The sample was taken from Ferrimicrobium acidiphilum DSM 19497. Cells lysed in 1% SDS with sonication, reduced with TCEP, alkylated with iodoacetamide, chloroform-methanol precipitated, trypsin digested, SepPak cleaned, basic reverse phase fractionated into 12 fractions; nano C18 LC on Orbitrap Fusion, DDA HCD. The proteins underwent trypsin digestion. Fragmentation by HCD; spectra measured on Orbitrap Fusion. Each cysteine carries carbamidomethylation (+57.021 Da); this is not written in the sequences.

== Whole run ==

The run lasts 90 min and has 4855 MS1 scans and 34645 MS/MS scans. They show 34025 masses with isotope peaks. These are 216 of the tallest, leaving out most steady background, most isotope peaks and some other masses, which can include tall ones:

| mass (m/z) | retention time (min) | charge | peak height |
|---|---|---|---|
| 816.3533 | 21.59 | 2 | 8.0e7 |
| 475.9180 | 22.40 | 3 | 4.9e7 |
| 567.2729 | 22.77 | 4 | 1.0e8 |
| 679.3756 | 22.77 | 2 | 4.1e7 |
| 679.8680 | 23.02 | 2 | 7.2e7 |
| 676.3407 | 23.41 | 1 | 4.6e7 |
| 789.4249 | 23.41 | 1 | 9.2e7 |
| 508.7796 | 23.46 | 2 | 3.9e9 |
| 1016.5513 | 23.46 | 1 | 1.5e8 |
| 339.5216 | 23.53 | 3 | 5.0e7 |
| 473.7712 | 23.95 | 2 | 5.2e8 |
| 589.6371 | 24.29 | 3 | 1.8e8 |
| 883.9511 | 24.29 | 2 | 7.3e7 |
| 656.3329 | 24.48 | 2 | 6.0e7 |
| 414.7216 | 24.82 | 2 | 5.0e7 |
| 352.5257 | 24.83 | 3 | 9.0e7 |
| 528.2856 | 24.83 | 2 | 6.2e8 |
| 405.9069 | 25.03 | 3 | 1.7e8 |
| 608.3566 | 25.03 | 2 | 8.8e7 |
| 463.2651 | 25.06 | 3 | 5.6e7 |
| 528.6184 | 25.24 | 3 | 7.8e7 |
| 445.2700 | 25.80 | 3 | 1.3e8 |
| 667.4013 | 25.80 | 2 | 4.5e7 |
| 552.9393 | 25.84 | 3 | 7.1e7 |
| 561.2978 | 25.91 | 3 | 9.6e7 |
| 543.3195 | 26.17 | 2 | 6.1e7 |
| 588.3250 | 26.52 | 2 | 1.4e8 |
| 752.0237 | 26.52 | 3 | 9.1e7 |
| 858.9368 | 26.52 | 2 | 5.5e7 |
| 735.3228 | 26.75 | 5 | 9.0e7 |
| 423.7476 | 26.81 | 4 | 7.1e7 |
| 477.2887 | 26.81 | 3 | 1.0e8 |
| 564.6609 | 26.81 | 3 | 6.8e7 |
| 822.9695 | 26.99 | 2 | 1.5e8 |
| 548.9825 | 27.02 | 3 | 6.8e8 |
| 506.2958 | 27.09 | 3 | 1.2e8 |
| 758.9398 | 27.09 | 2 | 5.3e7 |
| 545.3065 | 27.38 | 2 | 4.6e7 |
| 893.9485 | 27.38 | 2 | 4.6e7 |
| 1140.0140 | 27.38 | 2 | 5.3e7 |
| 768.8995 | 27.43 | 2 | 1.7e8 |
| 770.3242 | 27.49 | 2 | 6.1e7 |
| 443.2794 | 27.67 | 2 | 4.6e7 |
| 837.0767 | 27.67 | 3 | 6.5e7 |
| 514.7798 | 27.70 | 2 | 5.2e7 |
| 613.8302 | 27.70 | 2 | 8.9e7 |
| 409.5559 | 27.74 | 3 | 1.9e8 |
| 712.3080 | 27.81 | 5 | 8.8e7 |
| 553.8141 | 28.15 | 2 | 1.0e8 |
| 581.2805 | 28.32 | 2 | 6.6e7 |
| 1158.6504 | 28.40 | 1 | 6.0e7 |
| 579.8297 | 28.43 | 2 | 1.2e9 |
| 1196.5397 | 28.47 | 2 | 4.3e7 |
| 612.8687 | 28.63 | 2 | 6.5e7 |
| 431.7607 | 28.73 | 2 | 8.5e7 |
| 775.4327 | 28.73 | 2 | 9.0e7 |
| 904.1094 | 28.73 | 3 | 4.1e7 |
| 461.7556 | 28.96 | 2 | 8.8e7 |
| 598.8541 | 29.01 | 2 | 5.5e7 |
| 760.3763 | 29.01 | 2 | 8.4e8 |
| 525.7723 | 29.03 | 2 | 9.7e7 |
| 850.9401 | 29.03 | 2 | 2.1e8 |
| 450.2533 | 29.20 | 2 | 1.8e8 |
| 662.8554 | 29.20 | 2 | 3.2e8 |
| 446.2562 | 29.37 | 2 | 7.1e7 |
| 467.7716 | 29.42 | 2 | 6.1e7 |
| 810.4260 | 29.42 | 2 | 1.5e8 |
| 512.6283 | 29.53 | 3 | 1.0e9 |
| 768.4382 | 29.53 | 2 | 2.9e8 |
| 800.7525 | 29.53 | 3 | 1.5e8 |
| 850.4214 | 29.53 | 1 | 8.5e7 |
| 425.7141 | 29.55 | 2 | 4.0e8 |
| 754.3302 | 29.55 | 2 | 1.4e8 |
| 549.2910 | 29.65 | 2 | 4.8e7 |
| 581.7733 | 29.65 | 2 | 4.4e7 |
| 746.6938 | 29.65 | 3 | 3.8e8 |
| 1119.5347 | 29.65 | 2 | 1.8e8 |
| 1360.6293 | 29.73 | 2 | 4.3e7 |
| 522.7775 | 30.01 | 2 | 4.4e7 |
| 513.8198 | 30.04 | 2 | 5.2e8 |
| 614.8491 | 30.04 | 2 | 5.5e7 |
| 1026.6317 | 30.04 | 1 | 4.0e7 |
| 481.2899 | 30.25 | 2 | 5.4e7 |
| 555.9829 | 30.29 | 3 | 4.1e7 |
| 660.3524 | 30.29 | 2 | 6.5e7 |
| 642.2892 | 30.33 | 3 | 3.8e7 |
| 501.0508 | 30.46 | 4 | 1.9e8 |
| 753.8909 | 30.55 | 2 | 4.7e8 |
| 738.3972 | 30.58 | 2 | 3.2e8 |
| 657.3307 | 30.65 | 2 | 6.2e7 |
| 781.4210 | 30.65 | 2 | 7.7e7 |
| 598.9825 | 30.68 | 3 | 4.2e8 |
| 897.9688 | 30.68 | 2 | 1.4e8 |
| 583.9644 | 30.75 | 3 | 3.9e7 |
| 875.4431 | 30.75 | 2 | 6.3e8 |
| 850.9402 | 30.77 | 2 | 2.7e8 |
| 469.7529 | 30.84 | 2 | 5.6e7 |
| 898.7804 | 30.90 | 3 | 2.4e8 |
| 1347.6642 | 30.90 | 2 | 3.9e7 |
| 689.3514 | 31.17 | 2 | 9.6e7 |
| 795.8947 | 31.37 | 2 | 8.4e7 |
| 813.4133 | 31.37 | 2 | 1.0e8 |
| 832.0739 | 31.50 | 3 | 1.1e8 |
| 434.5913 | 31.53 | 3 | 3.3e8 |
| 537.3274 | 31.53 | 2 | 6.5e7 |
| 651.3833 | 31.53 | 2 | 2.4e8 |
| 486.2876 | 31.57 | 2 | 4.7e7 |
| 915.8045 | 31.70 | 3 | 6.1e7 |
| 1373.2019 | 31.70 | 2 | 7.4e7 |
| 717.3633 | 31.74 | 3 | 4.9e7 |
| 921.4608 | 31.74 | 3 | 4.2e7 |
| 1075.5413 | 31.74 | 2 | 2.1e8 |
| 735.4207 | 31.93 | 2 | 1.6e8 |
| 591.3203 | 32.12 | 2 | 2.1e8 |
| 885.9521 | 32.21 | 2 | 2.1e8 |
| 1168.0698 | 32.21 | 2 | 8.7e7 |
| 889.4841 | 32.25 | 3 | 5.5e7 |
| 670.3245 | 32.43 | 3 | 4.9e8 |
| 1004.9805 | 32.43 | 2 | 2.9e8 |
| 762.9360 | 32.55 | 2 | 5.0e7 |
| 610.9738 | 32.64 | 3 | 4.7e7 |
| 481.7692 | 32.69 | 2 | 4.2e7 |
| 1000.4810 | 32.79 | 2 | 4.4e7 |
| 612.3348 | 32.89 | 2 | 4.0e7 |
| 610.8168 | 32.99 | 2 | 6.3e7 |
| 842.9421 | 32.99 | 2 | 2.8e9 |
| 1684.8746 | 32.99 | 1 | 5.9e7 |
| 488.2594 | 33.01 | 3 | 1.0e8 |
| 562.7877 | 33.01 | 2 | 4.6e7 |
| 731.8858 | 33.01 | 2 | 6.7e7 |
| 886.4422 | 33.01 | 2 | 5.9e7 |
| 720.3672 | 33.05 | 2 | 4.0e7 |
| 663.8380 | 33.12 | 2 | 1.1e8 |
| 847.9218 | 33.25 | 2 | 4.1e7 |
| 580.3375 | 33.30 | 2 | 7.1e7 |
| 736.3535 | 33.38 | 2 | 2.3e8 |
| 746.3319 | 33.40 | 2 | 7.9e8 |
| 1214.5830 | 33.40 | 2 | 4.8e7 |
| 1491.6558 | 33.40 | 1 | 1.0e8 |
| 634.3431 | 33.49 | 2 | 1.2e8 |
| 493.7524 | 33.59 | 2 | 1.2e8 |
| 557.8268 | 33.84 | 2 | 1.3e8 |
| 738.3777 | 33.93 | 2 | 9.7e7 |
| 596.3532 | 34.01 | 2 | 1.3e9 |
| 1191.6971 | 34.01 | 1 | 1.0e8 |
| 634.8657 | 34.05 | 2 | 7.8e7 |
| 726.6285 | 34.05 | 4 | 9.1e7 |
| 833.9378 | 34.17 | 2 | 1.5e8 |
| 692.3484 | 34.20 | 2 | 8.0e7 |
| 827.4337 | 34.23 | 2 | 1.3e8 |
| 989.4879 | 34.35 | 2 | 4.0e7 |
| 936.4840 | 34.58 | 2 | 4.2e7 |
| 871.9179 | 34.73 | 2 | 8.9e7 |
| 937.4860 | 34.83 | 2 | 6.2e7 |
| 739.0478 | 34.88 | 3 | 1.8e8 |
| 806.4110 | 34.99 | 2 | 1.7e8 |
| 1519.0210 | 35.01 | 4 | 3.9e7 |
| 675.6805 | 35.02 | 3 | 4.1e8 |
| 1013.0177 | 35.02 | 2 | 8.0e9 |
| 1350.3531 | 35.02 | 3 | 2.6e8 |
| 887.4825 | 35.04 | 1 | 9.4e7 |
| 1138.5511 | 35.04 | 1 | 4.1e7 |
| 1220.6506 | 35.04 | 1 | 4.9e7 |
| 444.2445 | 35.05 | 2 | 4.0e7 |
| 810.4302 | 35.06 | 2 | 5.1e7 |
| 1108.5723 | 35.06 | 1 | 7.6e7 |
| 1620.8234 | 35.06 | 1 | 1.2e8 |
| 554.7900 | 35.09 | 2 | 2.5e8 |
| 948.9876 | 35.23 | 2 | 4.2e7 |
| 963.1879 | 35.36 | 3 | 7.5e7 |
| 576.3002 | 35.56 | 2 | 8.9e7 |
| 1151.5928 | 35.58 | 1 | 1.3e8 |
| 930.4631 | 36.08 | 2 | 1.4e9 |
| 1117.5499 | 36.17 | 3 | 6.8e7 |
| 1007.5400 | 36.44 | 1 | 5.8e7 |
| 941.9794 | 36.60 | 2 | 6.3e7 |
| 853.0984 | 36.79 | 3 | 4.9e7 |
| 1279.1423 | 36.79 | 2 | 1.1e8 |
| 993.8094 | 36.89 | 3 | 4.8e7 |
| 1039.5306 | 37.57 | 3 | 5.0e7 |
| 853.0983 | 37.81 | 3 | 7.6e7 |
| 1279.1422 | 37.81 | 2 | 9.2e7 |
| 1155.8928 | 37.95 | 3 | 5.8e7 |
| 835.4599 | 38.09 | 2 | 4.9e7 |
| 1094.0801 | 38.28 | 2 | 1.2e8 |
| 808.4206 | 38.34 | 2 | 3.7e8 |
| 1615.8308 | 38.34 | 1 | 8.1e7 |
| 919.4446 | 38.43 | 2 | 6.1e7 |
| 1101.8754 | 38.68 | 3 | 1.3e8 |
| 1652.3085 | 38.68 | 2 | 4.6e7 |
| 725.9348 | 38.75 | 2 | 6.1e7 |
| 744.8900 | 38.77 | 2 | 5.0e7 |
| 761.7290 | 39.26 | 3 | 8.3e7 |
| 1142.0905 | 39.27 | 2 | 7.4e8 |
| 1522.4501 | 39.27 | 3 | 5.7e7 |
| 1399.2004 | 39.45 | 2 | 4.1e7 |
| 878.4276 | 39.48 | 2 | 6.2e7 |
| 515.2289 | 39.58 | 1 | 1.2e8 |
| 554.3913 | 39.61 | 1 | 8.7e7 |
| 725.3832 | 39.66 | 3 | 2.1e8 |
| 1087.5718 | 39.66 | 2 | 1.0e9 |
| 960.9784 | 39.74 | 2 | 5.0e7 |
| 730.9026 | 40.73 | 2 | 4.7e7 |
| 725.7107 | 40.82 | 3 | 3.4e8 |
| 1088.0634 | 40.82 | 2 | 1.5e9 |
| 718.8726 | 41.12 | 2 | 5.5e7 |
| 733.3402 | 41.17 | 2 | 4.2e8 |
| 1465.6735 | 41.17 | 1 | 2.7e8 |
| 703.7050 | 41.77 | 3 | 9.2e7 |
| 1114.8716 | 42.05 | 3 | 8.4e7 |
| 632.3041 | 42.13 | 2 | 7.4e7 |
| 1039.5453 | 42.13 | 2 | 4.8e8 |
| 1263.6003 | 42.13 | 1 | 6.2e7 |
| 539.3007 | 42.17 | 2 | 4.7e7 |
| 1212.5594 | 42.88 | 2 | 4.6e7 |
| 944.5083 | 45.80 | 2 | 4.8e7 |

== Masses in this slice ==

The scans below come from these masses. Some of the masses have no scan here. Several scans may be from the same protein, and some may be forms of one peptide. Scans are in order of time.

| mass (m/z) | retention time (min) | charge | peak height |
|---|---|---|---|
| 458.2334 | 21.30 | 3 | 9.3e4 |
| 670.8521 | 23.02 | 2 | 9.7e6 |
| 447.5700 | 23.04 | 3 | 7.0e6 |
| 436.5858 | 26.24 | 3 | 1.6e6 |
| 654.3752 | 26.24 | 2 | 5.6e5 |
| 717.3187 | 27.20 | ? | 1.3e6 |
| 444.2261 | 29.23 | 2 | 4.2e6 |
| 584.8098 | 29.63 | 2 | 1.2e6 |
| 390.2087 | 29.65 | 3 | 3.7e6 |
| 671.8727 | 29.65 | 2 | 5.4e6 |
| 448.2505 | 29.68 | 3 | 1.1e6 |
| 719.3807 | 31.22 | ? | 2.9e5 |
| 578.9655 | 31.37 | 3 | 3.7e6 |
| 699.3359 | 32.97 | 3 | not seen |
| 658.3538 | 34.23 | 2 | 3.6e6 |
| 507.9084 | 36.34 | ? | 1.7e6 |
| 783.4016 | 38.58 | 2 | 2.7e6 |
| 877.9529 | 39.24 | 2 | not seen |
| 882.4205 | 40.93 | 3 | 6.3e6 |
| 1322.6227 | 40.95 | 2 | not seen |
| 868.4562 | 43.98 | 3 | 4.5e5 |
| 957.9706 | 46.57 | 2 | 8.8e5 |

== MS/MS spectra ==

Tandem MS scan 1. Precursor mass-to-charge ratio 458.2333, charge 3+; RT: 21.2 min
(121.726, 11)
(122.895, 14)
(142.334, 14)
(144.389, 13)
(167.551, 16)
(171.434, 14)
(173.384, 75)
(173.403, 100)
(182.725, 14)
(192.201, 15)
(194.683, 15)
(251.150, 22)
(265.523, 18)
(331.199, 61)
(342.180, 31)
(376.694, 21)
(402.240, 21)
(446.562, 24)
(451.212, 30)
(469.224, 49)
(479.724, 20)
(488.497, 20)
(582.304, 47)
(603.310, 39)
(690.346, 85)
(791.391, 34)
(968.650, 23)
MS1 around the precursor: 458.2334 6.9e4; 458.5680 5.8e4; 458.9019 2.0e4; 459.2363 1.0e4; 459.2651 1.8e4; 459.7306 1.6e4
Call: HLW(+31.99)ITSSNAPSK
Posterior probability: 0.90
Source protein: Uncharacterized protein (FEAC_22360, A0A0D8FUV7)
Marked peaks:
(121.726, 11) [?]
(122.895, 14) [?]
(142.334, 14) [?]
(144.389, 13) [?]
(167.551, 16) [?]
(171.434, 14) [?]
(173.384, 75) [?]
(173.403, 100) [?]
(182.725, 14) [?]
(192.201, 15) [?]
(194.683, 15) [?]
(251.150, 22) [b2]
(265.523, 18) [?]
(331.199, 61) [y3]
(342.180, 31) [b5 2+]
(376.694, 21) [b6-H2O 2+]
(402.240, 21) [y4]
(446.562, 24) [?]
(451.212, 30) [b3-H2O]
(469.224, 49) [b3]
(479.724, 20) [?]
(488.497, 20) [?]
(582.304, 47) [b4]
(603.310, 39) [y6]
(690.346, 85) [y7]
(791.391, 34) [y8]
(968.650, 23) [?]

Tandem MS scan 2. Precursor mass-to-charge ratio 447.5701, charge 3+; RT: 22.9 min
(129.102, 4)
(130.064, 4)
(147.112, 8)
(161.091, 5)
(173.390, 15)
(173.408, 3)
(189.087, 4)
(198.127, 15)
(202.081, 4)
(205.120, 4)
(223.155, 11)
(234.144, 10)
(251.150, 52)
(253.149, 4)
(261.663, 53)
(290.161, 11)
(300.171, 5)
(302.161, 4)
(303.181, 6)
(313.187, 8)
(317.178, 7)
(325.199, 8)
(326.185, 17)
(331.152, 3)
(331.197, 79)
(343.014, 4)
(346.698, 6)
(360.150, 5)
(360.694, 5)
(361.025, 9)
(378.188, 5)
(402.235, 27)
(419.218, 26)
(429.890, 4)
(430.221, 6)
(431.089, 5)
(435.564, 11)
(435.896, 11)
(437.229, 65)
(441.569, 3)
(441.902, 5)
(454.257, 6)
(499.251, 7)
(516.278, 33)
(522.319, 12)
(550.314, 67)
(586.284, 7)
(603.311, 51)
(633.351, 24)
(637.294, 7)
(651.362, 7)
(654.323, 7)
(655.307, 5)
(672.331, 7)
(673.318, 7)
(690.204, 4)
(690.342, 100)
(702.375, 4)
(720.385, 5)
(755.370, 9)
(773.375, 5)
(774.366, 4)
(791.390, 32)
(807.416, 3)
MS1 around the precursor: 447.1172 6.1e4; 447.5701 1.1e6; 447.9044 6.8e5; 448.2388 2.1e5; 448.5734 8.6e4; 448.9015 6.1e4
Relative to scan 1, this peptide measures about 31.99 Da lighter. Recurring here: that scan's b2, y3, y4, y6, y7 and y8. Moved by the same mass, divided by the ion's charge: that scan's b3 to 437.229, b4 to 550.314, b5 2+ to 326.185.
Call: HLWITSSNAPSK
Posterior probability: 0.99
Source protein: Uncharacterized protein (FEAC_22360, A0A0D8FUV7)
Marked peaks:
(129.102, 4) [y1-H2O]
(130.064, 4) [?]
(147.112, 8) [y1]
(161.091, 5) [int. TS-CO]
(173.390, 15) [?]
(173.408, 3) [?]
(189.087, 4) [int. TS]
(198.127, 15) [?]
(202.081, 4) [int. SN]
(205.120, 4) [?]
(223.155, 11) [a2]
(234.144, 10) [y2]
(251.150, 52) [b2]
(253.149, 4) [?]
(261.663, 53) [?]
(290.161, 11) [?]
(300.171, 5) [int. LW]
(302.161, 4) [y6 2+]
(303.181, 6) [?]
(313.187, 8) [y3-H2O]
(317.178, 7) [b5-H2O 2+]
(325.199, 8) [?]
(326.185, 17) [b5 2+]
(331.152, 3) [?]
(331.197, 79) [y3]
(343.014, 4) [?]
(346.698, 6) [?]
(360.150, 5) [int. SSNA]
(360.694, 5) [b6-H2O 2+]
(361.025, 9) [?]
(378.188, 5) [?]
(402.235, 27) [y4]
(419.218, 26) [b3-H2O]
(429.890, 4) [?]
(430.221, 6) [?]
(431.089, 5) [?]
(435.564, 11) [?]
(435.896, 11) [?]
(437.229, 65) [b3]
(441.569, 3) [prec-H2O 3+]
(441.902, 5) [prec-H2O 3+ M+1]
(454.257, 6) [?]
(499.251, 7) [y5-NH3]
(516.278, 33) [y5]
(522.319, 12) [a4]
(550.314, 67) [b4]
(586.284, 7) [y6-NH3]
(603.311, 51) [y6]
(633.351, 24) [b5-H2O]
(637.294, 7) [?]
(651.362, 7) [b5]
(654.323, 7) [?]
(655.307, 5) [?]
(672.331, 7) [y7-H2O]
(673.318, 7) [y7-NH3]
(690.204, 4) [?]
(690.342, 100) [y7]
(702.375, 4) [?]
(720.385, 5) [b6-H2O]
(755.370, 9) [?]
(773.375, 5) [y8-H2O]
(774.366, 4) [y8-NH3]
(791.390, 32) [y8]
(807.416, 3) [b7-H2O]

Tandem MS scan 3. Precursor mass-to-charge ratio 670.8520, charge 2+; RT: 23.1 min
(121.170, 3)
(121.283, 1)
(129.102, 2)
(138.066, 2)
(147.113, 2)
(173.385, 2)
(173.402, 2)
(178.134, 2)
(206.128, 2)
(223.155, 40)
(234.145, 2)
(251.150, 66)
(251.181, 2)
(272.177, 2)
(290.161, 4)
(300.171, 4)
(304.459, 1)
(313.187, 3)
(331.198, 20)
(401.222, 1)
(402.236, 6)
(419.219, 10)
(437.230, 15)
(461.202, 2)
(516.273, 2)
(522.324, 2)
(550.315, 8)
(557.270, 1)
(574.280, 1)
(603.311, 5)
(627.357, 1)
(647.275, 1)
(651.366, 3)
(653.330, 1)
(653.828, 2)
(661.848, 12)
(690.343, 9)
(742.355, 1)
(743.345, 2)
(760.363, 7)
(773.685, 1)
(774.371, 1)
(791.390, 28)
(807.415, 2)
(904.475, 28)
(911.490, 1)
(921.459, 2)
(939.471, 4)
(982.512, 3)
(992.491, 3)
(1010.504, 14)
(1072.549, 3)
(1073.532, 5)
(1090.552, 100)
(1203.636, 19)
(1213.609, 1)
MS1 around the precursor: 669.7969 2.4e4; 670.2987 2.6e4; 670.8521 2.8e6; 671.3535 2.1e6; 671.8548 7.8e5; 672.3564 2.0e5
Same neutral mass as scan 2, at another charge and at about the same time. Shared peaks include scan 2's y1, y2, y3, y4, y5, y6, y7 and y8.
Call: HLWITSSNAPSK
Posterior probability: 0.99
Source protein: Uncharacterized protein (FEAC_22360, A0A0D8FUV7)
Marked peaks:
(121.170, 3) [?]
(121.283, 1) [?]
(129.102, 2) [y1-H2O]
(138.066, 2) [?]
(147.113, 2) [y1]
(173.385, 2) [?]
(173.402, 2) [?]
(178.134, 2) [?]
(206.128, 2) [?]
(223.155, 40) [a2]
(234.145, 2) [y2]
(251.150, 66) [b2]
(251.181, 2) [?]
(272.177, 2) [int. LW-CO]
(290.161, 4) [?]
(300.171, 4) [int. LW]
(304.459, 1) [?]
(313.187, 3) [y3-H2O]
(331.198, 20) [y3]
(401.222, 1) [int. WIT]
(402.236, 6) [y4]
(419.219, 10) [b3-H2O]
(437.230, 15) [b3]
(461.202, 2) [?]
(516.273, 2) [y5]
(522.324, 2) [?]
(550.315, 8) [b4]
(557.270, 1) [?]
(574.280, 1) [?]
(603.311, 5) [y6]
(627.357, 1) [?]
(647.275, 1) [?]
(651.366, 3) [b5]
(653.330, 1) [?]
(653.828, 2) [?]
(661.848, 12) [prec-H2O 2+]
(690.343, 9) [y7]
(742.355, 1) [?]
(743.345, 2) [?]
(760.363, 7) [?]
(773.685, 1) [?]
(774.371, 1) [y8-NH3]
(791.390, 28) [y8]
(807.415, 2) [b7-H2O]
(904.475, 28) [y9]
(911.490, 1) [?]
(921.459, 2) [b8-H2O]
(939.471, 4) [b8]
(982.512, 3) [a9]
(992.491, 3) [b9-H2O]
(1010.504, 14) [b9]
(1072.549, 3) [y10-H2O]
(1073.532, 5) [y10-NH3]
(1090.552, 100) [y10]
(1203.636, 19) [y11]
(1213.609, 1) [?]

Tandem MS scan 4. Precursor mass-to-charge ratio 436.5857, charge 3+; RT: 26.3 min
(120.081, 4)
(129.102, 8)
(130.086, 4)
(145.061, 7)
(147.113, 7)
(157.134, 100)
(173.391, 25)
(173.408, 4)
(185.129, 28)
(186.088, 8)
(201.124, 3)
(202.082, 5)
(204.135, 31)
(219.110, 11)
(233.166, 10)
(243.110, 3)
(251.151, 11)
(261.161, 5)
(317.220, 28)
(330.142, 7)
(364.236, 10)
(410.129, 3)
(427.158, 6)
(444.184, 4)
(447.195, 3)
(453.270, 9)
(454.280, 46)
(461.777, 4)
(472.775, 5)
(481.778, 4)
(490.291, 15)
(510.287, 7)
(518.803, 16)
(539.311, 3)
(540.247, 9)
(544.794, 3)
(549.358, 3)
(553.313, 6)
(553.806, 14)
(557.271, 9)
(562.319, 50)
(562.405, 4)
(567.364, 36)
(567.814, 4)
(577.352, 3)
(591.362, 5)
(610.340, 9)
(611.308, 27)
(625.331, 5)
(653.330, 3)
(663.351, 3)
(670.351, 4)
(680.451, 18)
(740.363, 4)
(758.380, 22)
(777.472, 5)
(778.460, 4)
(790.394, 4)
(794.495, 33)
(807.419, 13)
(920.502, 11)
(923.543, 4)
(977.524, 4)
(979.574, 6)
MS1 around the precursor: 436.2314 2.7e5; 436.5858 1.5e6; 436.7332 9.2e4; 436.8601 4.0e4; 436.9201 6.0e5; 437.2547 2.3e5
Call: ALSGGQNLIHLGK
Posterior probability: 0.99
Source protein: Phage-like baseplate assembly protein (FEAC_27600, A0A0D8FQF9)
Marked peaks:
(120.081, 4) [?]
(129.102, 8) [y1-H2O]
(130.086, 4) [y1-NH3]
(145.061, 7) [int. SG]
(147.113, 7) [y1]
(157.134, 100) [a2]
(173.391, 25) [?]
(173.408, 4) [?]
(185.129, 28) [b2]
(186.088, 8) [int. GQ]
(201.124, 3) [int. LS]
(202.082, 5) [int. SGG]
(204.135, 31) [y2]
(219.110, 11) [?]
(233.166, 10) [?]
(243.110, 3) [int. QN]
(251.151, 11) [int. IH]
(261.161, 5) [?]
(317.220, 28) [y3]
(330.142, 7) [int. SGGQ]
(364.236, 10) [int. LIH]
(410.129, 3) [?]
(427.158, 6) [?]
(444.184, 4) [?]
(447.195, 3) [?]
(453.270, 9) [y8-NH3 2+]
(454.280, 46) [y4]
(461.777, 4) [y8 2+]
(472.775, 5) [?]
(481.778, 4) [y9-NH3 2+]
(490.291, 15) [y9 2+]
(510.287, 7) [y10-NH3 2+]
(518.803, 16) [y10 2+]
(539.311, 3) [?]
(540.247, 9) [?]
(544.794, 3) [?]
(549.358, 3) [?]
(553.313, 6) [y11-H2O 2+]
(553.806, 14) [y11-NH3 2+]
(557.271, 9) [?]
(562.319, 50) [y11 2+]
(562.405, 4) [?]
(567.364, 36) [y5]
(567.814, 4) [?]
(577.352, 3) [?]
(591.362, 5) [?]
(610.340, 9) [y12-NH3 2+]
(611.308, 27) [?]
(625.331, 5) [?]
(653.330, 3) [?]
(663.351, 3) [?]
(670.351, 4) [?]
(680.451, 18) [y6]
(740.363, 4) [?]
(758.380, 22) [?]
(777.472, 5) [y7-NH3]
(778.460, 4) [?]
(790.394, 4) [?]
(794.495, 33) [y7]
(807.419, 13) [?]
(920.502, 11) [?]
(923.543, 4) [?]
(977.524, 4) [?]
(979.574, 6) [y9]

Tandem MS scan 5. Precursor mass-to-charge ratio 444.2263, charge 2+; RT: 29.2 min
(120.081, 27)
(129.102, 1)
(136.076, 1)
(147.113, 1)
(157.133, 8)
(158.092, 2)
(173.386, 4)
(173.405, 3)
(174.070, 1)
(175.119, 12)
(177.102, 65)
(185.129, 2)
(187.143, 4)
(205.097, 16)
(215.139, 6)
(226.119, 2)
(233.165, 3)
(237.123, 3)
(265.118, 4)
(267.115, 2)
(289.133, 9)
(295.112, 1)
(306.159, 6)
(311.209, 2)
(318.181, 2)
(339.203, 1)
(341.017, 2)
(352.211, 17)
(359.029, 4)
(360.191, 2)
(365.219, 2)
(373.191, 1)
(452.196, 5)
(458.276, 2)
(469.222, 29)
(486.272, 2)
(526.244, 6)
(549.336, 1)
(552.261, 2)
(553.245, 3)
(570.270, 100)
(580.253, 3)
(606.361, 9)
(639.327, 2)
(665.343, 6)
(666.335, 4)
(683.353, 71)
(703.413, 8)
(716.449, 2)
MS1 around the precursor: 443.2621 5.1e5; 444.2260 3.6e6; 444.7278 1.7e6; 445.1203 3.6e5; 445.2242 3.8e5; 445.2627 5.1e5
Call: GFITYMR
Posterior probability: 0.99
Source protein: DNA topoisomerase 1 (topA, A0A0D8FUM1)
Marked peaks:
(120.081, 27) [imm. F]
(129.102, 1) [?]
(136.076, 1) [imm. Y]
(147.113, 1) [?]
(157.133, 8) [?]
(158.092, 2) [y1-NH3]
(173.386, 4) [?]
(173.405, 3) [?]
(174.070, 1) [?]
(175.119, 12) [y1]
(177.102, 65) [a2]
(185.129, 2) [?]
(187.143, 4) [int. IT-CO]
(205.097, 16) [b2]
(215.139, 6) [int. IT]
(226.119, 2) [?]
(233.165, 3) [?]
(237.123, 3) [int. TY-CO]
(265.118, 4) [int. TY]
(267.115, 2) [int. YM-CO]
(289.133, 9) [y2-NH3]
(295.112, 1) [int. YM]
(306.159, 6) [y2]
(311.209, 2) [?]
(318.181, 2) [b3]
(339.203, 1) [?]
(341.017, 2) [?]
(352.211, 17) [?]
(359.029, 4) [?]
(360.191, 2) [?]
(365.219, 2) [?]
(373.191, 1) [?]
(452.196, 5) [y3-NH3]
(458.276, 2) [?]
(469.222, 29) [y3]
(486.272, 2) [?]
(526.244, 6) [?]
(549.336, 1) [?]
(552.261, 2) [y4-H2O]
(553.245, 3) [y4-NH3]
(570.270, 100) [y4]
(580.253, 3) [?]
(606.361, 9) [?]
(639.327, 2) [?]
(665.343, 6) [y5-H2O]
(666.335, 4) [?]
(683.353, 71) [y5]
(703.413, 8) [?]
(716.449, 2) [?]

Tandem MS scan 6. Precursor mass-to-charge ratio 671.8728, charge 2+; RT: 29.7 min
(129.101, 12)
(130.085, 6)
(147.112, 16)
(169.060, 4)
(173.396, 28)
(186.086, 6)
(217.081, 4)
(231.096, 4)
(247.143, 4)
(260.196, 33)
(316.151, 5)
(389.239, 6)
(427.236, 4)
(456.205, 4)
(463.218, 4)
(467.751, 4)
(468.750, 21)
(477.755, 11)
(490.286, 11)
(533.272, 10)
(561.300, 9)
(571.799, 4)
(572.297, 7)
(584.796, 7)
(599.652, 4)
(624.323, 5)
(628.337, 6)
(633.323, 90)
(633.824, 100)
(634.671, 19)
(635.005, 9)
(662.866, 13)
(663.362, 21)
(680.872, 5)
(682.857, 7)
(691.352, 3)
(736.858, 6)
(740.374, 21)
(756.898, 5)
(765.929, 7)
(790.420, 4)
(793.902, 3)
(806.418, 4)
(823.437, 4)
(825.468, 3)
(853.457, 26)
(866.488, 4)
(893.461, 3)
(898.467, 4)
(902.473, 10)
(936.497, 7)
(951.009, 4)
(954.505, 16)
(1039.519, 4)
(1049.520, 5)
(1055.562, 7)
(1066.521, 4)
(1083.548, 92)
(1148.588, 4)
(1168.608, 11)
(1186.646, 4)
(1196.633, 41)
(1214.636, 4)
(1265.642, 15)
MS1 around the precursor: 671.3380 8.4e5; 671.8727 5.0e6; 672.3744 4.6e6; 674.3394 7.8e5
Call: RYFSSVITELK
Posterior probability: 0.99
Source protein: Protein translocase subunit SecE (secE, A0A0D8FXI9)
Marked peaks:
(129.101, 12) [y1-H2O]
(130.085, 6) [y1-NH3]
(147.112, 16) [y1]
(169.060, 4) [?]
(173.396, 28) [?]
(186.086, 6) [?]
(217.081, 4) [?]
(231.096, 4) [int. TE]
(247.143, 4) [?]
(260.196, 33) [y2]
(316.151, 5) [?]
(389.239, 6) [y3]
(427.236, 4) [b7 2+]
(456.205, 4) [?]
(463.218, 4) [?]
(467.751, 4) [?]
(468.750, 21) [b8-H2O 2+]
(477.755, 11) [b8 2+]
(490.286, 11) [y4]
(533.272, 10) [b9-H2O 2+]
(561.300, 9) [?]
(571.799, 4) [?]
(572.297, 7) [?]
(584.796, 7) [?]
(599.652, 4) [?]
(624.323, 5) [?]
(628.337, 6) [?]
(633.323, 90) [?]
(633.824, 100) [?]
(634.671, 19) [?]
(635.005, 9) [?]
(662.866, 13) [prec-H2O 2+]
(663.362, 21) [prec-NH3 2+]
(680.872, 5) [?]
(682.857, 7) [?]
(691.352, 3) [?]
(736.858, 6) [?]
(740.374, 21) [b6]
(756.898, 5) [?]
(765.929, 7) [?]
(790.420, 4) [?]
(793.902, 3) [?]
(806.418, 4) [?]
(823.437, 4) [?]
(825.468, 3) [?]
(853.457, 26) [b7]
(866.488, 4) [?]
(893.461, 3) [?]
(898.467, 4) [?]
(902.473, 10) [?]
(936.497, 7) [b8-H2O]
(951.009, 4) [?]
(954.505, 16) [b8]
(1039.519, 4) [?]
(1049.520, 5) [?]
(1055.562, 7) [?]
(1066.521, 4) [b9-NH3]
(1083.548, 92) [b9]
(1148.588, 4) [?]
(1168.608, 11) [?]
(1186.646, 4) [y10]
(1196.633, 41) [b10]
(1214.636, 4) [?]
(1265.642, 15) [?]

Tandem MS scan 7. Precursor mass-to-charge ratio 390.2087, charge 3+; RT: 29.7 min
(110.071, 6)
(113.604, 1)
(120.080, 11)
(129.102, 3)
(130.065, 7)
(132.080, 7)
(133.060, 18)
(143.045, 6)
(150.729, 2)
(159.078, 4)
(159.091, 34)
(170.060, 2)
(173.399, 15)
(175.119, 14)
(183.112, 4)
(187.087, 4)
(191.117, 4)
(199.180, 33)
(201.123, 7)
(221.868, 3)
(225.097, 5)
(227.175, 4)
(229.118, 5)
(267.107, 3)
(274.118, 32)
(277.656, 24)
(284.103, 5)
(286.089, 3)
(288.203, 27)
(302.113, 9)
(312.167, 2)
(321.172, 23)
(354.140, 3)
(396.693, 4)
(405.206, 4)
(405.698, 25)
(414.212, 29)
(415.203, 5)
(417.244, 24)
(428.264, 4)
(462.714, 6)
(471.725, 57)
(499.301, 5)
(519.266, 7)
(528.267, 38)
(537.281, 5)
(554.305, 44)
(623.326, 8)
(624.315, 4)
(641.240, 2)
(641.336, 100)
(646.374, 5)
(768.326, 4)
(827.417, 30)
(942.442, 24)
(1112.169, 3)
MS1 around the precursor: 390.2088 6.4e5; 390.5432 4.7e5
Call: ILDWSHELR
Posterior probability: 0.99
Source protein: Folylpolyglutamate synthase (fgs, A0A0D8FXS4)
Marked peaks:
(110.071, 6) [imm. H]
(113.604, 1) [?]
(120.080, 11) [?]
(129.102, 3) [?]
(130.065, 7) [?]
(132.080, 7) [?]
(133.060, 18) [?]
(143.045, 6) [?]
(150.729, 2) [?]
(159.078, 4) [?]
(159.091, 34) [imm. W]
(170.060, 2) [?]
(173.399, 15) [?]
(175.119, 14) [y1]
(183.112, 4) [?]
(187.087, 4) [?]
(191.117, 4) [?]
(199.180, 33) [a2]
(201.123, 7) [int. LD-CO]
(221.868, 3) [?]
(225.097, 5) [int. SH]
(227.175, 4) [b2]
(229.118, 5) [int. LD]
(267.107, 3) [int. HE]
(274.118, 32) [int. WS]
(277.656, 24) [y4 2+]
(284.103, 5) [?]
(286.089, 3) [?]
(288.203, 27) [y2]
(302.113, 9) [int. DW]
(312.167, 2) [y5-H2O 2+]
(321.172, 23) [y5 2+]
(354.140, 3) [int. SHE]
(396.693, 4) [?]
(405.206, 4) [y6-H2O 2+]
(405.698, 25) [y6-NH3 2+]
(414.212, 29) [y6 2+]
(415.203, 5) [?]
(417.244, 24) [y3]
(428.264, 4) [?]
(462.714, 6) [?]
(471.725, 57) [y7 2+]
(499.301, 5) [?]
(519.266, 7) [y8-H2O 2+]
(528.267, 38) [y8 2+]
(537.281, 5) [y4-NH3]
(554.305, 44) [y4]
(623.326, 8) [y5-H2O]
(624.315, 4) [y5-NH3]
(641.240, 2) [?]
(641.336, 100) [y5]
(646.374, 5) [?]
(768.326, 4) [?]
(827.417, 30) [y6]
(942.442, 24) [y7]
(1112.169, 3) [?]

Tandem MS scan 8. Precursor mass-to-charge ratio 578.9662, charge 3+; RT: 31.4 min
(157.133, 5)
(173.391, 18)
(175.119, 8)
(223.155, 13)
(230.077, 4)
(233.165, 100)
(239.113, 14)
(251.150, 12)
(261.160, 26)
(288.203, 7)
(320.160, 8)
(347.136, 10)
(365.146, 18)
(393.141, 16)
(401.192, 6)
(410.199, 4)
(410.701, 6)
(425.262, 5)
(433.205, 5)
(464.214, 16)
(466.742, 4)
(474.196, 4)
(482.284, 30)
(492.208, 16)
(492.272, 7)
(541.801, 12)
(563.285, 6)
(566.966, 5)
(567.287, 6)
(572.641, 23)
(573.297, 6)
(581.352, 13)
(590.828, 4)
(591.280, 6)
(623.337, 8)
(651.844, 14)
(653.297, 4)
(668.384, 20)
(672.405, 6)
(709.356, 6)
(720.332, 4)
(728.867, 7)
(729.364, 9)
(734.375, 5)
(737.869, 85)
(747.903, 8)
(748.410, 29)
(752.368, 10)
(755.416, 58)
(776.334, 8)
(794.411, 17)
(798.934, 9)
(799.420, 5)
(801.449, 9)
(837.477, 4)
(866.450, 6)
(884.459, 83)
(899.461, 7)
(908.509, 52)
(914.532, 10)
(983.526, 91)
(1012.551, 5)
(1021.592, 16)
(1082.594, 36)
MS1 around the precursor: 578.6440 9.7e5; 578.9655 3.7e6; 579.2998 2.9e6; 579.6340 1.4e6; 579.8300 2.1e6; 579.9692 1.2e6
Call: FLGDGYVVESSVGHIR
Posterior probability: 0.99
Source protein: DNA topoisomerase 1 (topA, A0A0D8FUM1)
Marked peaks:
(157.133, 5) [?]
(173.391, 18) [?]
(175.119, 8) [y1]
(223.155, 13) [?]
(230.077, 4) [int. GDG]
(233.165, 100) [a2]
(239.113, 14) [?]
(251.150, 12) [?]
(261.160, 26) [b2]
(288.203, 7) [y2]
(320.160, 8) [int. GYV]
(347.136, 10) [?]
(365.146, 18) [?]
(393.141, 16) [int. GDGY]
(401.192, 6) [?]
(410.199, 4) [?]
(410.701, 6) [?]
(425.262, 5) [y3]
(433.205, 5) [b4]
(464.214, 16) [?]
(466.742, 4) [?]
(474.196, 4) [?]
(482.284, 30) [y4]
(492.208, 16) [?]
(492.272, 7) [y9 2+]
(541.801, 12) [y10 2+]
(563.285, 6) [?]
(566.966, 5) [?]
(567.287, 6) [?]
(572.641, 23) [?]
(573.297, 6) [?]
(581.352, 13) [y5]
(590.828, 4) [?]
(591.280, 6) [?]
(623.337, 8) [y11 2+]
(651.844, 14) [y12 2+]
(653.297, 4) [b6]
(668.384, 20) [y6]
(672.405, 6) [?]
(709.356, 6) [y13 2+]
(720.332, 4) [?]
(728.867, 7) [y14-H2O 2+]
(729.364, 9) [y14-H2O 2+ M+1]
(734.375, 5) [?]
(737.869, 85) [y14 2+]
(747.903, 8) [?]
(748.410, 29) [?]
(752.368, 10) [b7]
(755.416, 58) [y7]
(776.334, 8) [?]
(794.411, 17) [y15 2+]
(798.934, 9) [?]
(799.420, 5) [?]
(801.449, 9) [?]
(837.477, 4) [?]
(866.450, 6) [y8-H2O]
(884.459, 83) [y8]
(899.461, 7) [?]
(908.509, 52) [?]
(914.532, 10) [?]
(983.526, 91) [y9]
(1012.551, 5) [?]
(1021.592, 16) [?]
(1082.594, 36) [y10]
Probable co-eluting peptide: HIATDLTFIK (2+), giving 251.150 b2; 837.477 y7; 899.461 b8; 908.509 y8; 1012.551 b9; 1021.592 y9

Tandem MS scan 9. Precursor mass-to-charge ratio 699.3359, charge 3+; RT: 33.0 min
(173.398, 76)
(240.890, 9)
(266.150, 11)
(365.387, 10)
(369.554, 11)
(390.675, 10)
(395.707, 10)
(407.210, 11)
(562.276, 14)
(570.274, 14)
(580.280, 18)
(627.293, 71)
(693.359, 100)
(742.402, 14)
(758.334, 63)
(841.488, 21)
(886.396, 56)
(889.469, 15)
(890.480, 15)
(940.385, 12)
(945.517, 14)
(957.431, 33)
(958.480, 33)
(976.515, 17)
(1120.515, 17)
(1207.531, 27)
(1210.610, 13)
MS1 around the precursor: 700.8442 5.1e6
Call: VHVDEIPVSYAQMGYTMR
Posterior probability: 0.99
Source protein: D-glycero-alpha-D-manno-heptose 1-phosphate guanylyltransferase (hddC2, A0A0D8FXH3)
Marked peaks:
(173.398, 76) [?]
(240.890, 9) [?]
(266.150, 11) [?]
(365.387, 10) [?]
(369.554, 11) [?]
(390.675, 10) [?]
(395.707, 10) [b7 2+]
(407.210, 11) [y3]
(562.276, 14) [?]
(570.274, 14) [y4]
(580.280, 18) [b5]
(627.293, 71) [y5]
(693.359, 100) [b6]
(742.402, 14) [?]
(758.334, 63) [y6]
(841.488, 21) [?]
(886.396, 56) [y7]
(889.469, 15) [b8]
(890.480, 15) [b8 M+1]
(940.385, 12) [y8-NH3]
(945.517, 14) [?]
(957.431, 33) [y8]
(958.480, 33) [?]
(976.515, 17) [b9]
(1120.515, 17) [?]
(1207.531, 27) [y10]
(1210.610, 13) [b11]

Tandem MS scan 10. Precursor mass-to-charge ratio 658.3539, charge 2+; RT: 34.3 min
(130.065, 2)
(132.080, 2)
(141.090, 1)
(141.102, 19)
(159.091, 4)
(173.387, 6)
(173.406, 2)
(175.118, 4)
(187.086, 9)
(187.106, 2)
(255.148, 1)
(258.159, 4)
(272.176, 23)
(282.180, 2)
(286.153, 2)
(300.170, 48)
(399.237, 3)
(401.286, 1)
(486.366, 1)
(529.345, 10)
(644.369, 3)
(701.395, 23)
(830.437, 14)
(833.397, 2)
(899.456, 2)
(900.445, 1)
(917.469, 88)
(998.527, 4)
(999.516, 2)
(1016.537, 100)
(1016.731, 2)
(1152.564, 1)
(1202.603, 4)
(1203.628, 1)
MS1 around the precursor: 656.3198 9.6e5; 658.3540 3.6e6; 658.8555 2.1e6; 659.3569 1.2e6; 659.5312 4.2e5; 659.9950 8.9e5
Call: LWVSEGDQLLR
Posterior probability: 0.99
Source protein: Uncharacterized protein (FEAC_22360, A0A0D8FUV7)
Marked peaks:
(130.065, 2) [?]
(132.080, 2) [?]
(141.090, 1) [?]
(141.102, 19) [?]
(159.091, 4) [imm. W]
(173.387, 6) [?]
(173.406, 2) [?]
(175.118, 4) [y1]
(187.086, 9) [?]
(187.106, 2) [int. VS]
(255.148, 1) [?]
(258.159, 4) [int. WV-CO]
(272.176, 23) [a2]
(282.180, 2) [?]
(286.153, 2) [int. WV]
(300.170, 48) [b2]
(399.237, 3) [b3]
(401.286, 1) [y3]
(486.366, 1) [?]
(529.345, 10) [y4]
(644.369, 3) [y5]
(701.395, 23) [y6]
(830.437, 14) [y7]
(833.397, 2) [?]
(899.456, 2) [y8-H2O]
(900.445, 1) [y8-NH3]
(917.469, 88) [y8]
(998.527, 4) [y9-H2O]
(999.516, 2) [y9-NH3]
(1016.537, 100) [y9]
(1016.731, 2) [?]
(1152.564, 1) [?]
(1202.603, 4) [?]
(1203.628, 1) [?]

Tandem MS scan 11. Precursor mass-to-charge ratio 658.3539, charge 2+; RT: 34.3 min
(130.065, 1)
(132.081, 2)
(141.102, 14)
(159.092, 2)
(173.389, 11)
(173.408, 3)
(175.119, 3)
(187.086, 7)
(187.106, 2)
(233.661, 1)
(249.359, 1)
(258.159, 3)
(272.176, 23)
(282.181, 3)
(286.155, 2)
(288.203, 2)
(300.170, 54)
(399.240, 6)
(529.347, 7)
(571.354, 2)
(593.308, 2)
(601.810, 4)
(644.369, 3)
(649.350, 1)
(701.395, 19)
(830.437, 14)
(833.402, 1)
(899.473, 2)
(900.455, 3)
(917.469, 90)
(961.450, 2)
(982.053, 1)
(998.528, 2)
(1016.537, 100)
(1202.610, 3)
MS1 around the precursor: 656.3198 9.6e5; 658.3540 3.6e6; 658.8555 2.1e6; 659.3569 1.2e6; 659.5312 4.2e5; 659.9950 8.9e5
The same precursor as scan 10 and at about the same time. Shared peaks include that scan's b3, y1, y4, y5, y6, y7, y8 and y9.
Call: LWVSEGDQLLR
Posterior probability: 0.99
Source protein: Uncharacterized protein (FEAC_22360, A0A0D8FUV7)
Marked peaks:
(130.065, 1) [?]
(132.081, 2) [?]
(141.102, 14) [?]
(159.092, 2) [imm. W]
(173.389, 11) [?]
(173.408, 3) [?]
(175.119, 3) [y1]
(187.086, 7) [?]
(187.106, 2) [int. VS]
(233.661, 1) [?]
(249.359, 1) [?]
(258.159, 3) [int. WV-CO]
(272.176, 23) [a2]
(282.181, 3) [?]
(286.155, 2) [int. WV]
(288.203, 2) [y2]
(300.170, 54) [b2]
(399.240, 6) [b3]
(529.347, 7) [y4]
(571.354, 2) [?]
(593.308, 2) [?]
(601.810, 4) [y10 2+]
(644.369, 3) [y5]
(649.350, 1) [prec-H2O 2+]
(701.395, 19) [y6]
(830.437, 14) [y7]
(833.402, 1) [?]
(899.473, 2) [?]
(900.455, 3) [?]
(917.469, 90) [y8]
(961.450, 2) [?]
(982.053, 1) [?]
(998.528, 2) [y9-H2O]
(1016.537, 100) [y9]
(1202.610, 3) [y10]

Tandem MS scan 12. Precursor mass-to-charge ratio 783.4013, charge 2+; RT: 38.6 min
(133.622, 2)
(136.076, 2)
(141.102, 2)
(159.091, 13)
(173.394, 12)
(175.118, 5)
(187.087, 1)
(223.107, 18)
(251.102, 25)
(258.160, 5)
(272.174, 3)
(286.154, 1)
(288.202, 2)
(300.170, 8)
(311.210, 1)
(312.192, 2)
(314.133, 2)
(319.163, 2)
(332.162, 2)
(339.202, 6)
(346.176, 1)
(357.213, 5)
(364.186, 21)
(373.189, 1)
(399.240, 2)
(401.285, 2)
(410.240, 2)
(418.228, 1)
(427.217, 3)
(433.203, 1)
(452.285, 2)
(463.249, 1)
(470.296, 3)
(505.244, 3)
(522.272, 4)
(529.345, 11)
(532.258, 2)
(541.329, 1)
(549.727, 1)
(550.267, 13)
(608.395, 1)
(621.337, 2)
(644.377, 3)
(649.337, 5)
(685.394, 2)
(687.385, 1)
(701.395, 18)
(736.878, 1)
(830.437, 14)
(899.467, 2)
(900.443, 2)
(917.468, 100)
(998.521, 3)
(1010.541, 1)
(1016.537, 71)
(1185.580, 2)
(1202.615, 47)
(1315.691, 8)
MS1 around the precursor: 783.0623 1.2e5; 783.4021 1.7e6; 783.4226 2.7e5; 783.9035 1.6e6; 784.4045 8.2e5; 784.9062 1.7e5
Relative to scan 10, this peptide measures about 250.09 Da heavier. Recurring here: that scan's y1, y3, y4, y5, y6, y7, y8 and y9. Shifted by that mass: that scan's b2 to 550.267 (b4 here), b3 to 649.337 (b5 here).
Call: SYLWVSEGDQLLR
Posterior probability: 0.99
Source protein: Uncharacterized protein (FEAC_22360, A0A0D8FUV7)
Marked peaks:
(133.622, 2) [?]
(136.076, 2) [imm. Y]
(141.102, 2) [?]
(159.091, 13) [imm. W]
(173.394, 12) [?]
(175.118, 5) [y1]
(187.087, 1) [?]
(223.107, 18) [a2]
(251.102, 25) [b2]
(258.160, 5) [int. WV-CO]
(272.174, 3) [int. LW-CO]
(286.154, 1) [int. WV]
(288.202, 2) [y2]
(300.170, 8) [int. LW]
(311.210, 1) [?]
(312.192, 2) [?]
(314.133, 2) [?]
(319.163, 2) [?]
(332.162, 2) [?]
(339.202, 6) [?]
(346.176, 1) [b3-H2O]
(357.213, 5) [?]
(364.186, 21) [b3]
(373.189, 1) [int. WVS]
(399.240, 2) [int. LWV]
(401.285, 2) [y3]
(410.240, 2) [?]
(418.228, 1) [?]
(427.217, 3) [?]
(433.203, 1) [?]
(452.285, 2) [?]
(463.249, 1) [?]
(470.296, 3) [?]
(505.244, 3) [?]
(522.272, 4) [a4]
(529.345, 11) [y4]
(532.258, 2) [b4-H2O]
(541.329, 1) [?]
(549.727, 1) [?]
(550.267, 13) [b4]
(608.395, 1) [?]
(621.337, 2) [a5]
(644.377, 3) [y5]
(649.337, 5) [b5]
(685.394, 2) [?]
(687.385, 1) [?]
(701.395, 18) [y6]
(736.878, 1) [?]
(830.437, 14) [y7]
(899.467, 2) [?]
(900.443, 2) [y8-NH3]
(917.468, 100) [y8]
(998.521, 3) [y9-H2O]
(1010.541, 1) [?]
(1016.537, 71) [y9]
(1185.580, 2) [y10-NH3]
(1202.615, 47) [y10]
(1315.691, 8) [y11]

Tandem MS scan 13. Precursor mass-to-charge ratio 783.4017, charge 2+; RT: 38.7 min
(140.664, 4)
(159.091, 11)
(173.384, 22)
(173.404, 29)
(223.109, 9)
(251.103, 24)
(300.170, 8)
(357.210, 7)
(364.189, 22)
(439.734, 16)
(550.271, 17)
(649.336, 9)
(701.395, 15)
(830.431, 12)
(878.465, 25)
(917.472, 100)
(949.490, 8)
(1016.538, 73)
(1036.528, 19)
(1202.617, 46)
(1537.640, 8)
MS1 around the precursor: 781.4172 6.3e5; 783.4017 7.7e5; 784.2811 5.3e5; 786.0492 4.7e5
The same precursor as scan 12 and at about the same time. Recurring here: scan 12's b3, b4, b5, y6, y7, y8, y9 and y10.
Call: SYLWVSEGDQLLR
Posterior probability: 0.99
Source protein: Uncharacterized protein (FEAC_22360, A0A0D8FUV7)
Marked peaks:
(140.664, 4) [?]
(159.091, 11) [imm. W]
(173.384, 22) [?]
(173.404, 29) [?]
(223.109, 9) [a2]
(251.103, 24) [b2]
(300.170, 8) [int. LW]
(357.210, 7) [?]
(364.189, 22) [b3]
(439.734, 16) [?]
(550.271, 17) [b4]
(649.336, 9) [b5]
(701.395, 15) [y6]
(830.431, 12) [y7]
(878.465, 25) [?]
(917.472, 100) [y8]
(949.490, 8) [?]
(1016.538, 73) [y9]
(1036.528, 19) [?]
(1202.617, 46) [y10]
(1537.640, 8) [?]

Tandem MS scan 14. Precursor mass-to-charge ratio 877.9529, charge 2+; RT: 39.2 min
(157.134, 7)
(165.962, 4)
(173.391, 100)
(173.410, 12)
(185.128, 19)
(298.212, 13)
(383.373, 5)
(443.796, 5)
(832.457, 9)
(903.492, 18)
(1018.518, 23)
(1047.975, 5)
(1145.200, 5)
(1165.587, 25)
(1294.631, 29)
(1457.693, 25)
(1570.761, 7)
Call: AILYEFN(+0.98)ADNLTLTR
Posterior probability: 0.99
Source protein: Uncharacterized protein (FEAC_22360, A0A0D8FUV7)
Marked peaks:
(157.134, 7) [a2]
(165.962, 4) [?]
(173.391, 100) [?]
(173.410, 12) [?]
(185.128, 19) [b2]
(298.212, 13) [b3]
(383.373, 5) [?]
(443.796, 5) [?]
(832.457, 9) [y7]
(903.492, 18) [y8]
(1018.518, 23) [y9]
(1047.975, 5) [?]
(1145.200, 5) [?]
(1165.587, 25) [y10]
(1294.631, 29) [y11]
(1457.693, 25) [y12]
(1570.761, 7) [y13]

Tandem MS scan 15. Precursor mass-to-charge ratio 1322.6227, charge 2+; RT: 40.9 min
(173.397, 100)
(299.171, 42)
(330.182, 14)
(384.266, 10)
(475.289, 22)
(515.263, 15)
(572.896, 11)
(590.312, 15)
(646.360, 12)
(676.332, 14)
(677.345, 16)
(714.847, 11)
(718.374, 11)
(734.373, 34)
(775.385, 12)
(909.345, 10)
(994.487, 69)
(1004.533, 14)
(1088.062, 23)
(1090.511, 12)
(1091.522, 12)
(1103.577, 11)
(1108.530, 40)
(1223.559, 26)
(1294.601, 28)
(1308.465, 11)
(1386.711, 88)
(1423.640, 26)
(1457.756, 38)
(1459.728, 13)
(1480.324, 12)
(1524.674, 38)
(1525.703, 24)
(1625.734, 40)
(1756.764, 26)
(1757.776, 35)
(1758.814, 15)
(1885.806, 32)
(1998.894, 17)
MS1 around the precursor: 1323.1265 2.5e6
Call: IGQISFLEMTTEADNPYGSDGLASK
Posterior probability: 0.99
Source protein: dCTP deaminase, dUMP-forming (dcd, A0A0D8FW78)
Marked peaks:
(173.397, 100) [?]
(299.171, 42) [b3]
(330.182, 14) [?]
(384.266, 10) [?]
(475.289, 22) [y5]
(515.263, 15) [?]
(572.896, 11) [?]
(590.312, 15) [y6]
(646.360, 12) [b6]
(676.332, 14) [?]
(677.345, 16) [y7]
(714.847, 11) [?]
(718.374, 11) [?]
(734.373, 34) [y8]
(775.385, 12) [?]
(909.345, 10) [?]
(994.487, 69) [y10]
(1004.533, 14) [?]
(1088.062, 23) [?]
(1090.511, 12) [y11-H2O]
(1091.522, 12) [y11-H2O M+1]
(1103.577, 11) [?]
(1108.530, 40) [y11]
(1223.559, 26) [y12]
(1294.601, 28) [y13]
(1308.465, 11) [?]
(1386.711, 88) [?]
(1423.640, 26) [y14]
(1457.756, 38) [?]
(1459.728, 13) [?]
(1480.324, 12) [?]
(1524.674, 38) [y15]
(1525.703, 24) [?]
(1625.734, 40) [y16]
(1756.764, 26) [y17]
(1757.776, 35) [y17 M+1]
(1758.814, 15) [?]
(1885.806, 32) [y18]
(1998.894, 17) [y19]

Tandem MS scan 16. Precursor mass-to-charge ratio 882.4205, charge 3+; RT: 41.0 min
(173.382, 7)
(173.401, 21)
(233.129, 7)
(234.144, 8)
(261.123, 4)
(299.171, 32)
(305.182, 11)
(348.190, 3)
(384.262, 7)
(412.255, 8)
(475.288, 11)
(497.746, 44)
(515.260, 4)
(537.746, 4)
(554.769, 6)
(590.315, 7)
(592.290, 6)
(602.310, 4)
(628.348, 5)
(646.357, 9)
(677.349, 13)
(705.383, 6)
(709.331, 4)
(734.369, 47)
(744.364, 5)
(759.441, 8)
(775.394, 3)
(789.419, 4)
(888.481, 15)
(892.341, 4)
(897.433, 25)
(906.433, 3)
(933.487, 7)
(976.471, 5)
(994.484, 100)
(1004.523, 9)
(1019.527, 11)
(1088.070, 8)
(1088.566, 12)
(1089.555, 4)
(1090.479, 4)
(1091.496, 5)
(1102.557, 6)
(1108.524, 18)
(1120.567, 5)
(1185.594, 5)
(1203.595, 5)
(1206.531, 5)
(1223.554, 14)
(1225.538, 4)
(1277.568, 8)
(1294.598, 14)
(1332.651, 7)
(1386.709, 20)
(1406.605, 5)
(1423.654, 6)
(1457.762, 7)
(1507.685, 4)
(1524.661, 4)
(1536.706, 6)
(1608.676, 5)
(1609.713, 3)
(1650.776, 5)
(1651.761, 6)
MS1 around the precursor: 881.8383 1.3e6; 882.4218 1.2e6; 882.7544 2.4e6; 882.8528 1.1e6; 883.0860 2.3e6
Call: IGQISFLEMTTEADNPYGSDGLASK isolated at M+1
Posterior probability: 0.99
Source protein: dCTP deaminase, dUMP-forming (dcd, A0A0D8FW78)
Marked peaks:
(173.382, 7) [?]
(173.401, 21) [?]
(233.129, 7) [int. PY-CO]
(234.144, 8) [y2]
(261.123, 4) [int. PY]
(299.171, 32) [b3]
(305.182, 11) [y3]
(348.190, 3) [int. ISF]
(384.262, 7) [a4]
(412.255, 8) [b4]
(475.288, 11) [y5]
(497.746, 44) [y10 2+]
(515.260, 4) [?]
(537.746, 4) [?]
(554.769, 6) [y11 2+]
(590.315, 7) [y6]
(592.290, 6) [?]
(602.310, 4) [?]
(628.348, 5) [b6-H2O]
(646.357, 9) [b6]
(677.349, 13) [y7]
(705.383, 6) [?]
(709.331, 4) [?]
(734.369, 47) [y8]
(744.364, 5) [?]
(759.441, 8) [b7]
(775.394, 3) [?]
(789.419, 4) [?]
(888.481, 15) [b8]
(892.341, 4) [?]
(897.433, 25) [y9]
(906.433, 3) [?]
(933.487, 7) [?]
(976.471, 5) [y10-H2O]
(994.484, 100) [y10]
(1004.523, 9) [?]
(1019.527, 11) [b9]
(1088.070, 8) [?]
(1088.566, 12) [?]
(1089.555, 4) [?]
(1090.479, 4) [?]
(1091.496, 5) [y11-NH3]
(1102.557, 6) [b10-H2O]
(1108.524, 18) [y11]
(1120.567, 5) [b10]
(1185.594, 5) [?]
(1203.595, 5) [b11-H2O]
(1206.531, 5) [y12-NH3]
(1223.554, 14) [y12]
(1225.538, 4) [?]
(1277.568, 8) [y13-NH3]
(1294.598, 14) [y13]
(1332.651, 7) [b12-H2O]
(1386.709, 20) [?]
(1406.605, 5) [y14-NH3]
(1423.654, 6) [y14]
(1457.762, 7) [?]
(1507.685, 4) [?]
(1524.661, 4) [?]
(1536.706, 6) [b14]
(1608.676, 5) [?]
(1609.713, 3) [?]
(1650.776, 5) [b15]
(1651.761, 6) [?]

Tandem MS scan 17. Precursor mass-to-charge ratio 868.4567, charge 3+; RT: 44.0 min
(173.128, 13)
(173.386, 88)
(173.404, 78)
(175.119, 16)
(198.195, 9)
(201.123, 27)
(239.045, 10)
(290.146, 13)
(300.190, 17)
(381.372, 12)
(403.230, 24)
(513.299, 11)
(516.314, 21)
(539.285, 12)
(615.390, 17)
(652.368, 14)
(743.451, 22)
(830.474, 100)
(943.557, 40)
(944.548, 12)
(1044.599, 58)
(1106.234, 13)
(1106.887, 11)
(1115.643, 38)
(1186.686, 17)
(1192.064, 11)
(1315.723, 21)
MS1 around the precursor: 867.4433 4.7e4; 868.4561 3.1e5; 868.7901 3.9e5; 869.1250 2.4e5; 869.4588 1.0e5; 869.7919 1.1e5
Call: SIVTSSIGANTQEEAATLSQVLLDR
Posterior probability: 0.99
Source protein: Phage-like baseplate assembly protein (FEAC_27600, A0A0D8FQF9)
Marked peaks:
(173.128, 13) [a2]
(173.386, 88) [?]
(173.404, 78) [?]
(175.119, 16) [y1]
(198.195, 9) [?]
(201.123, 27) [b2]
(239.045, 10) [?]
(290.146, 13) [y2]
(300.190, 17) [b3]
(381.372, 12) [?]
(403.230, 24) [y3]
(513.299, 11) [?]
(516.314, 21) [y4]
(539.285, 12) [?]
(615.390, 17) [y5]
(652.368, 14) [?]
(743.451, 22) [y6]
(830.474, 100) [y7]
(943.557, 40) [y8]
(944.548, 12) [?]
(1044.599, 58) [y9]
(1106.234, 13) [?]
(1106.887, 11) [?]
(1115.643, 38) [y10]
(1186.686, 17) [y11]
(1192.064, 11) [?]
(1315.723, 21) [y12]

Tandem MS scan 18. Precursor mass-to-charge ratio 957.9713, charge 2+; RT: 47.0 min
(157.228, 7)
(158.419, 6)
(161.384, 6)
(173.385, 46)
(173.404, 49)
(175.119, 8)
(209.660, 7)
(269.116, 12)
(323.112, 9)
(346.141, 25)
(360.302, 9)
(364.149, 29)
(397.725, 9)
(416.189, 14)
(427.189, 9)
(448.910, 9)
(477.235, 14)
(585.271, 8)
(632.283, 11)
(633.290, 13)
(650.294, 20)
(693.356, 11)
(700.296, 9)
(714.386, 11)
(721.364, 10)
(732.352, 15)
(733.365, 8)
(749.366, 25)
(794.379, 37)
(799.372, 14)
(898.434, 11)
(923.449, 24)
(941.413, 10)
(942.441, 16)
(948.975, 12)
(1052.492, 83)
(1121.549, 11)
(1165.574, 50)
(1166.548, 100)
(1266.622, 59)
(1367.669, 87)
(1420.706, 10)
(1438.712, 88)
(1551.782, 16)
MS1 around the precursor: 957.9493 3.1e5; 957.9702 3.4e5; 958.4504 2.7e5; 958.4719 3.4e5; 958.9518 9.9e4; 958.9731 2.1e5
Call: FSEIATTIEETFEEIR
Posterior probability: 0.99
Source protein: Molybdopterin synthase catalytic subunit 1 (moaE1, A0A0D8FUN6)
Marked peaks:
(157.228, 7) [?]
(158.419, 6) [?]
(161.384, 6) [?]
(173.385, 46) [?]
(173.404, 49) [?]
(175.119, 8) [y1]
(209.660, 7) [?]
(269.116, 12) [?]
(323.112, 9) [?]
(346.141, 25) [b3-H2O]
(360.302, 9) [?]
(364.149, 29) [b3]
(397.725, 9) [?]
(416.189, 14) [?]
(427.189, 9) [?]
(448.910, 9) [?]
(477.235, 14) [b4]
(585.271, 8) [?]
(632.283, 11) [?]
(633.290, 13) [?]
(650.294, 20) [?]
(693.356, 11) [y5]
(700.296, 9) [?]
(714.386, 11) [?]
(721.364, 10) [?]
(732.352, 15) [b7-H2O]
(733.365, 8) [?]
(749.366, 25) [?]
(794.379, 37) [?]
(799.372, 14) [?]
(898.434, 11) [?]
(923.449, 24) [y7]
(941.413, 10) [?]
(942.441, 16) [?]
(948.975, 12) [prec-H2O 2+]
(1052.492, 83) [y8]
(1121.549, 11) [b10]
(1165.574, 50) [y9]
(1166.548, 100) [?]
(1266.622, 59) [y10]
(1367.669, 87) [y11]
(1420.706, 10) [y12-H2O]
(1438.712, 88) [y12]
(1551.782, 16) [y13]

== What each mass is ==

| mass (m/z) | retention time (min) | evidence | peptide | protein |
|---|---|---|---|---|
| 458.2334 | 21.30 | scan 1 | HLW(+31.99)ITSSNAPSK | Uncharacterized protein (A0A0D8FUV7) |
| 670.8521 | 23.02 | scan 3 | HLWITSSNAPSK | Uncharacterized protein (A0A0D8FUV7) |
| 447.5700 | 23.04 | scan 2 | HLWITSSNAPSK | Uncharacterized protein (A0A0D8FUV7) |
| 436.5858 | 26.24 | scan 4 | ALSGGQNLIHLGK | Phage-like baseplate assembly protein (A0A0D8FQF9) |
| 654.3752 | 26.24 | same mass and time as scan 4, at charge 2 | ALSGGQNLIHLGK | Phage-like baseplate assembly protein (A0A0D8FQF9) |
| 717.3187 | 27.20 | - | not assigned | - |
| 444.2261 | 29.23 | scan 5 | GFITYMR | topA |
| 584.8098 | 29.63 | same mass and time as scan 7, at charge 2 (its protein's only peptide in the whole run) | ILDWSHELR | fgs (rests on one peptide) |
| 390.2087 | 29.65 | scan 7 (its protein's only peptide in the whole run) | ILDWSHELR | fgs (rests on one peptide) |
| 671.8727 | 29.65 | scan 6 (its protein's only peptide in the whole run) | RYFSSVITELK | secE (rests on one peptide) |
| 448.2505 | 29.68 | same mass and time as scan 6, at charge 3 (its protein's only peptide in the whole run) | RYFSSVITELK | secE (rests on one peptide) |
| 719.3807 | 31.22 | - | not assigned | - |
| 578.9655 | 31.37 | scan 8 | FLGDGYVVESSVGHIR | topA |
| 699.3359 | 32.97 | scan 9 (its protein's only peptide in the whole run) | VHVDEIPVSYAQMGYTMR | hddC2 (rests on one peptide) |
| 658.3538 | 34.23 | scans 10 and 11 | LWVSEGDQLLR | Uncharacterized protein (A0A0D8FUV7) |
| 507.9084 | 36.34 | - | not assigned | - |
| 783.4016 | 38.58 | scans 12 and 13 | SYLWVSEGDQLLR | Uncharacterized protein (A0A0D8FUV7) |
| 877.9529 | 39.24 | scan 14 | AILYEFN(+0.98)ADNLTLTR | Uncharacterized protein (A0A0D8FUV7) |
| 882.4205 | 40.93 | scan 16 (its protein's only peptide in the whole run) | IGQISFLEMTTEADNPYGSDGLASK isolated at M+1 | dcd (rests on one peptide) |
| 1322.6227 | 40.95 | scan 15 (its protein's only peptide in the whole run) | IGQISFLEMTTEADNPYGSDGLASK | dcd (rests on one peptide) |
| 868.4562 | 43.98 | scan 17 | SIVTSSIGANTQEEAATLSQVLLDR | Phage-like baseplate assembly protein (A0A0D8FQF9) |
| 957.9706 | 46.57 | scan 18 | FSEIATTIEETFEEIR | moaE1 |

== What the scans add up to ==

- Scans 1, 2, 3, 10, 11, 12, 13 and 14: 4 peptides of Uncharacterized protein (FEAC_22360, A0A0D8FUV7). These scans cover residues 154-180 and 198-210 of its 405 residues.
- Scans 4 and 17: 2 peptides of Phage-like baseplate assembly protein (FEAC_27600, A0A0D8FQF9). These scans cover residues 252-276 and 481-493 of its 586 residues.
- Scans 5 and 8: 2 peptides of DNA topoisomerase 1 (topA, A0A0D8FUM1). These scans cover residues 20-35 and 321-327 of its 862 residues.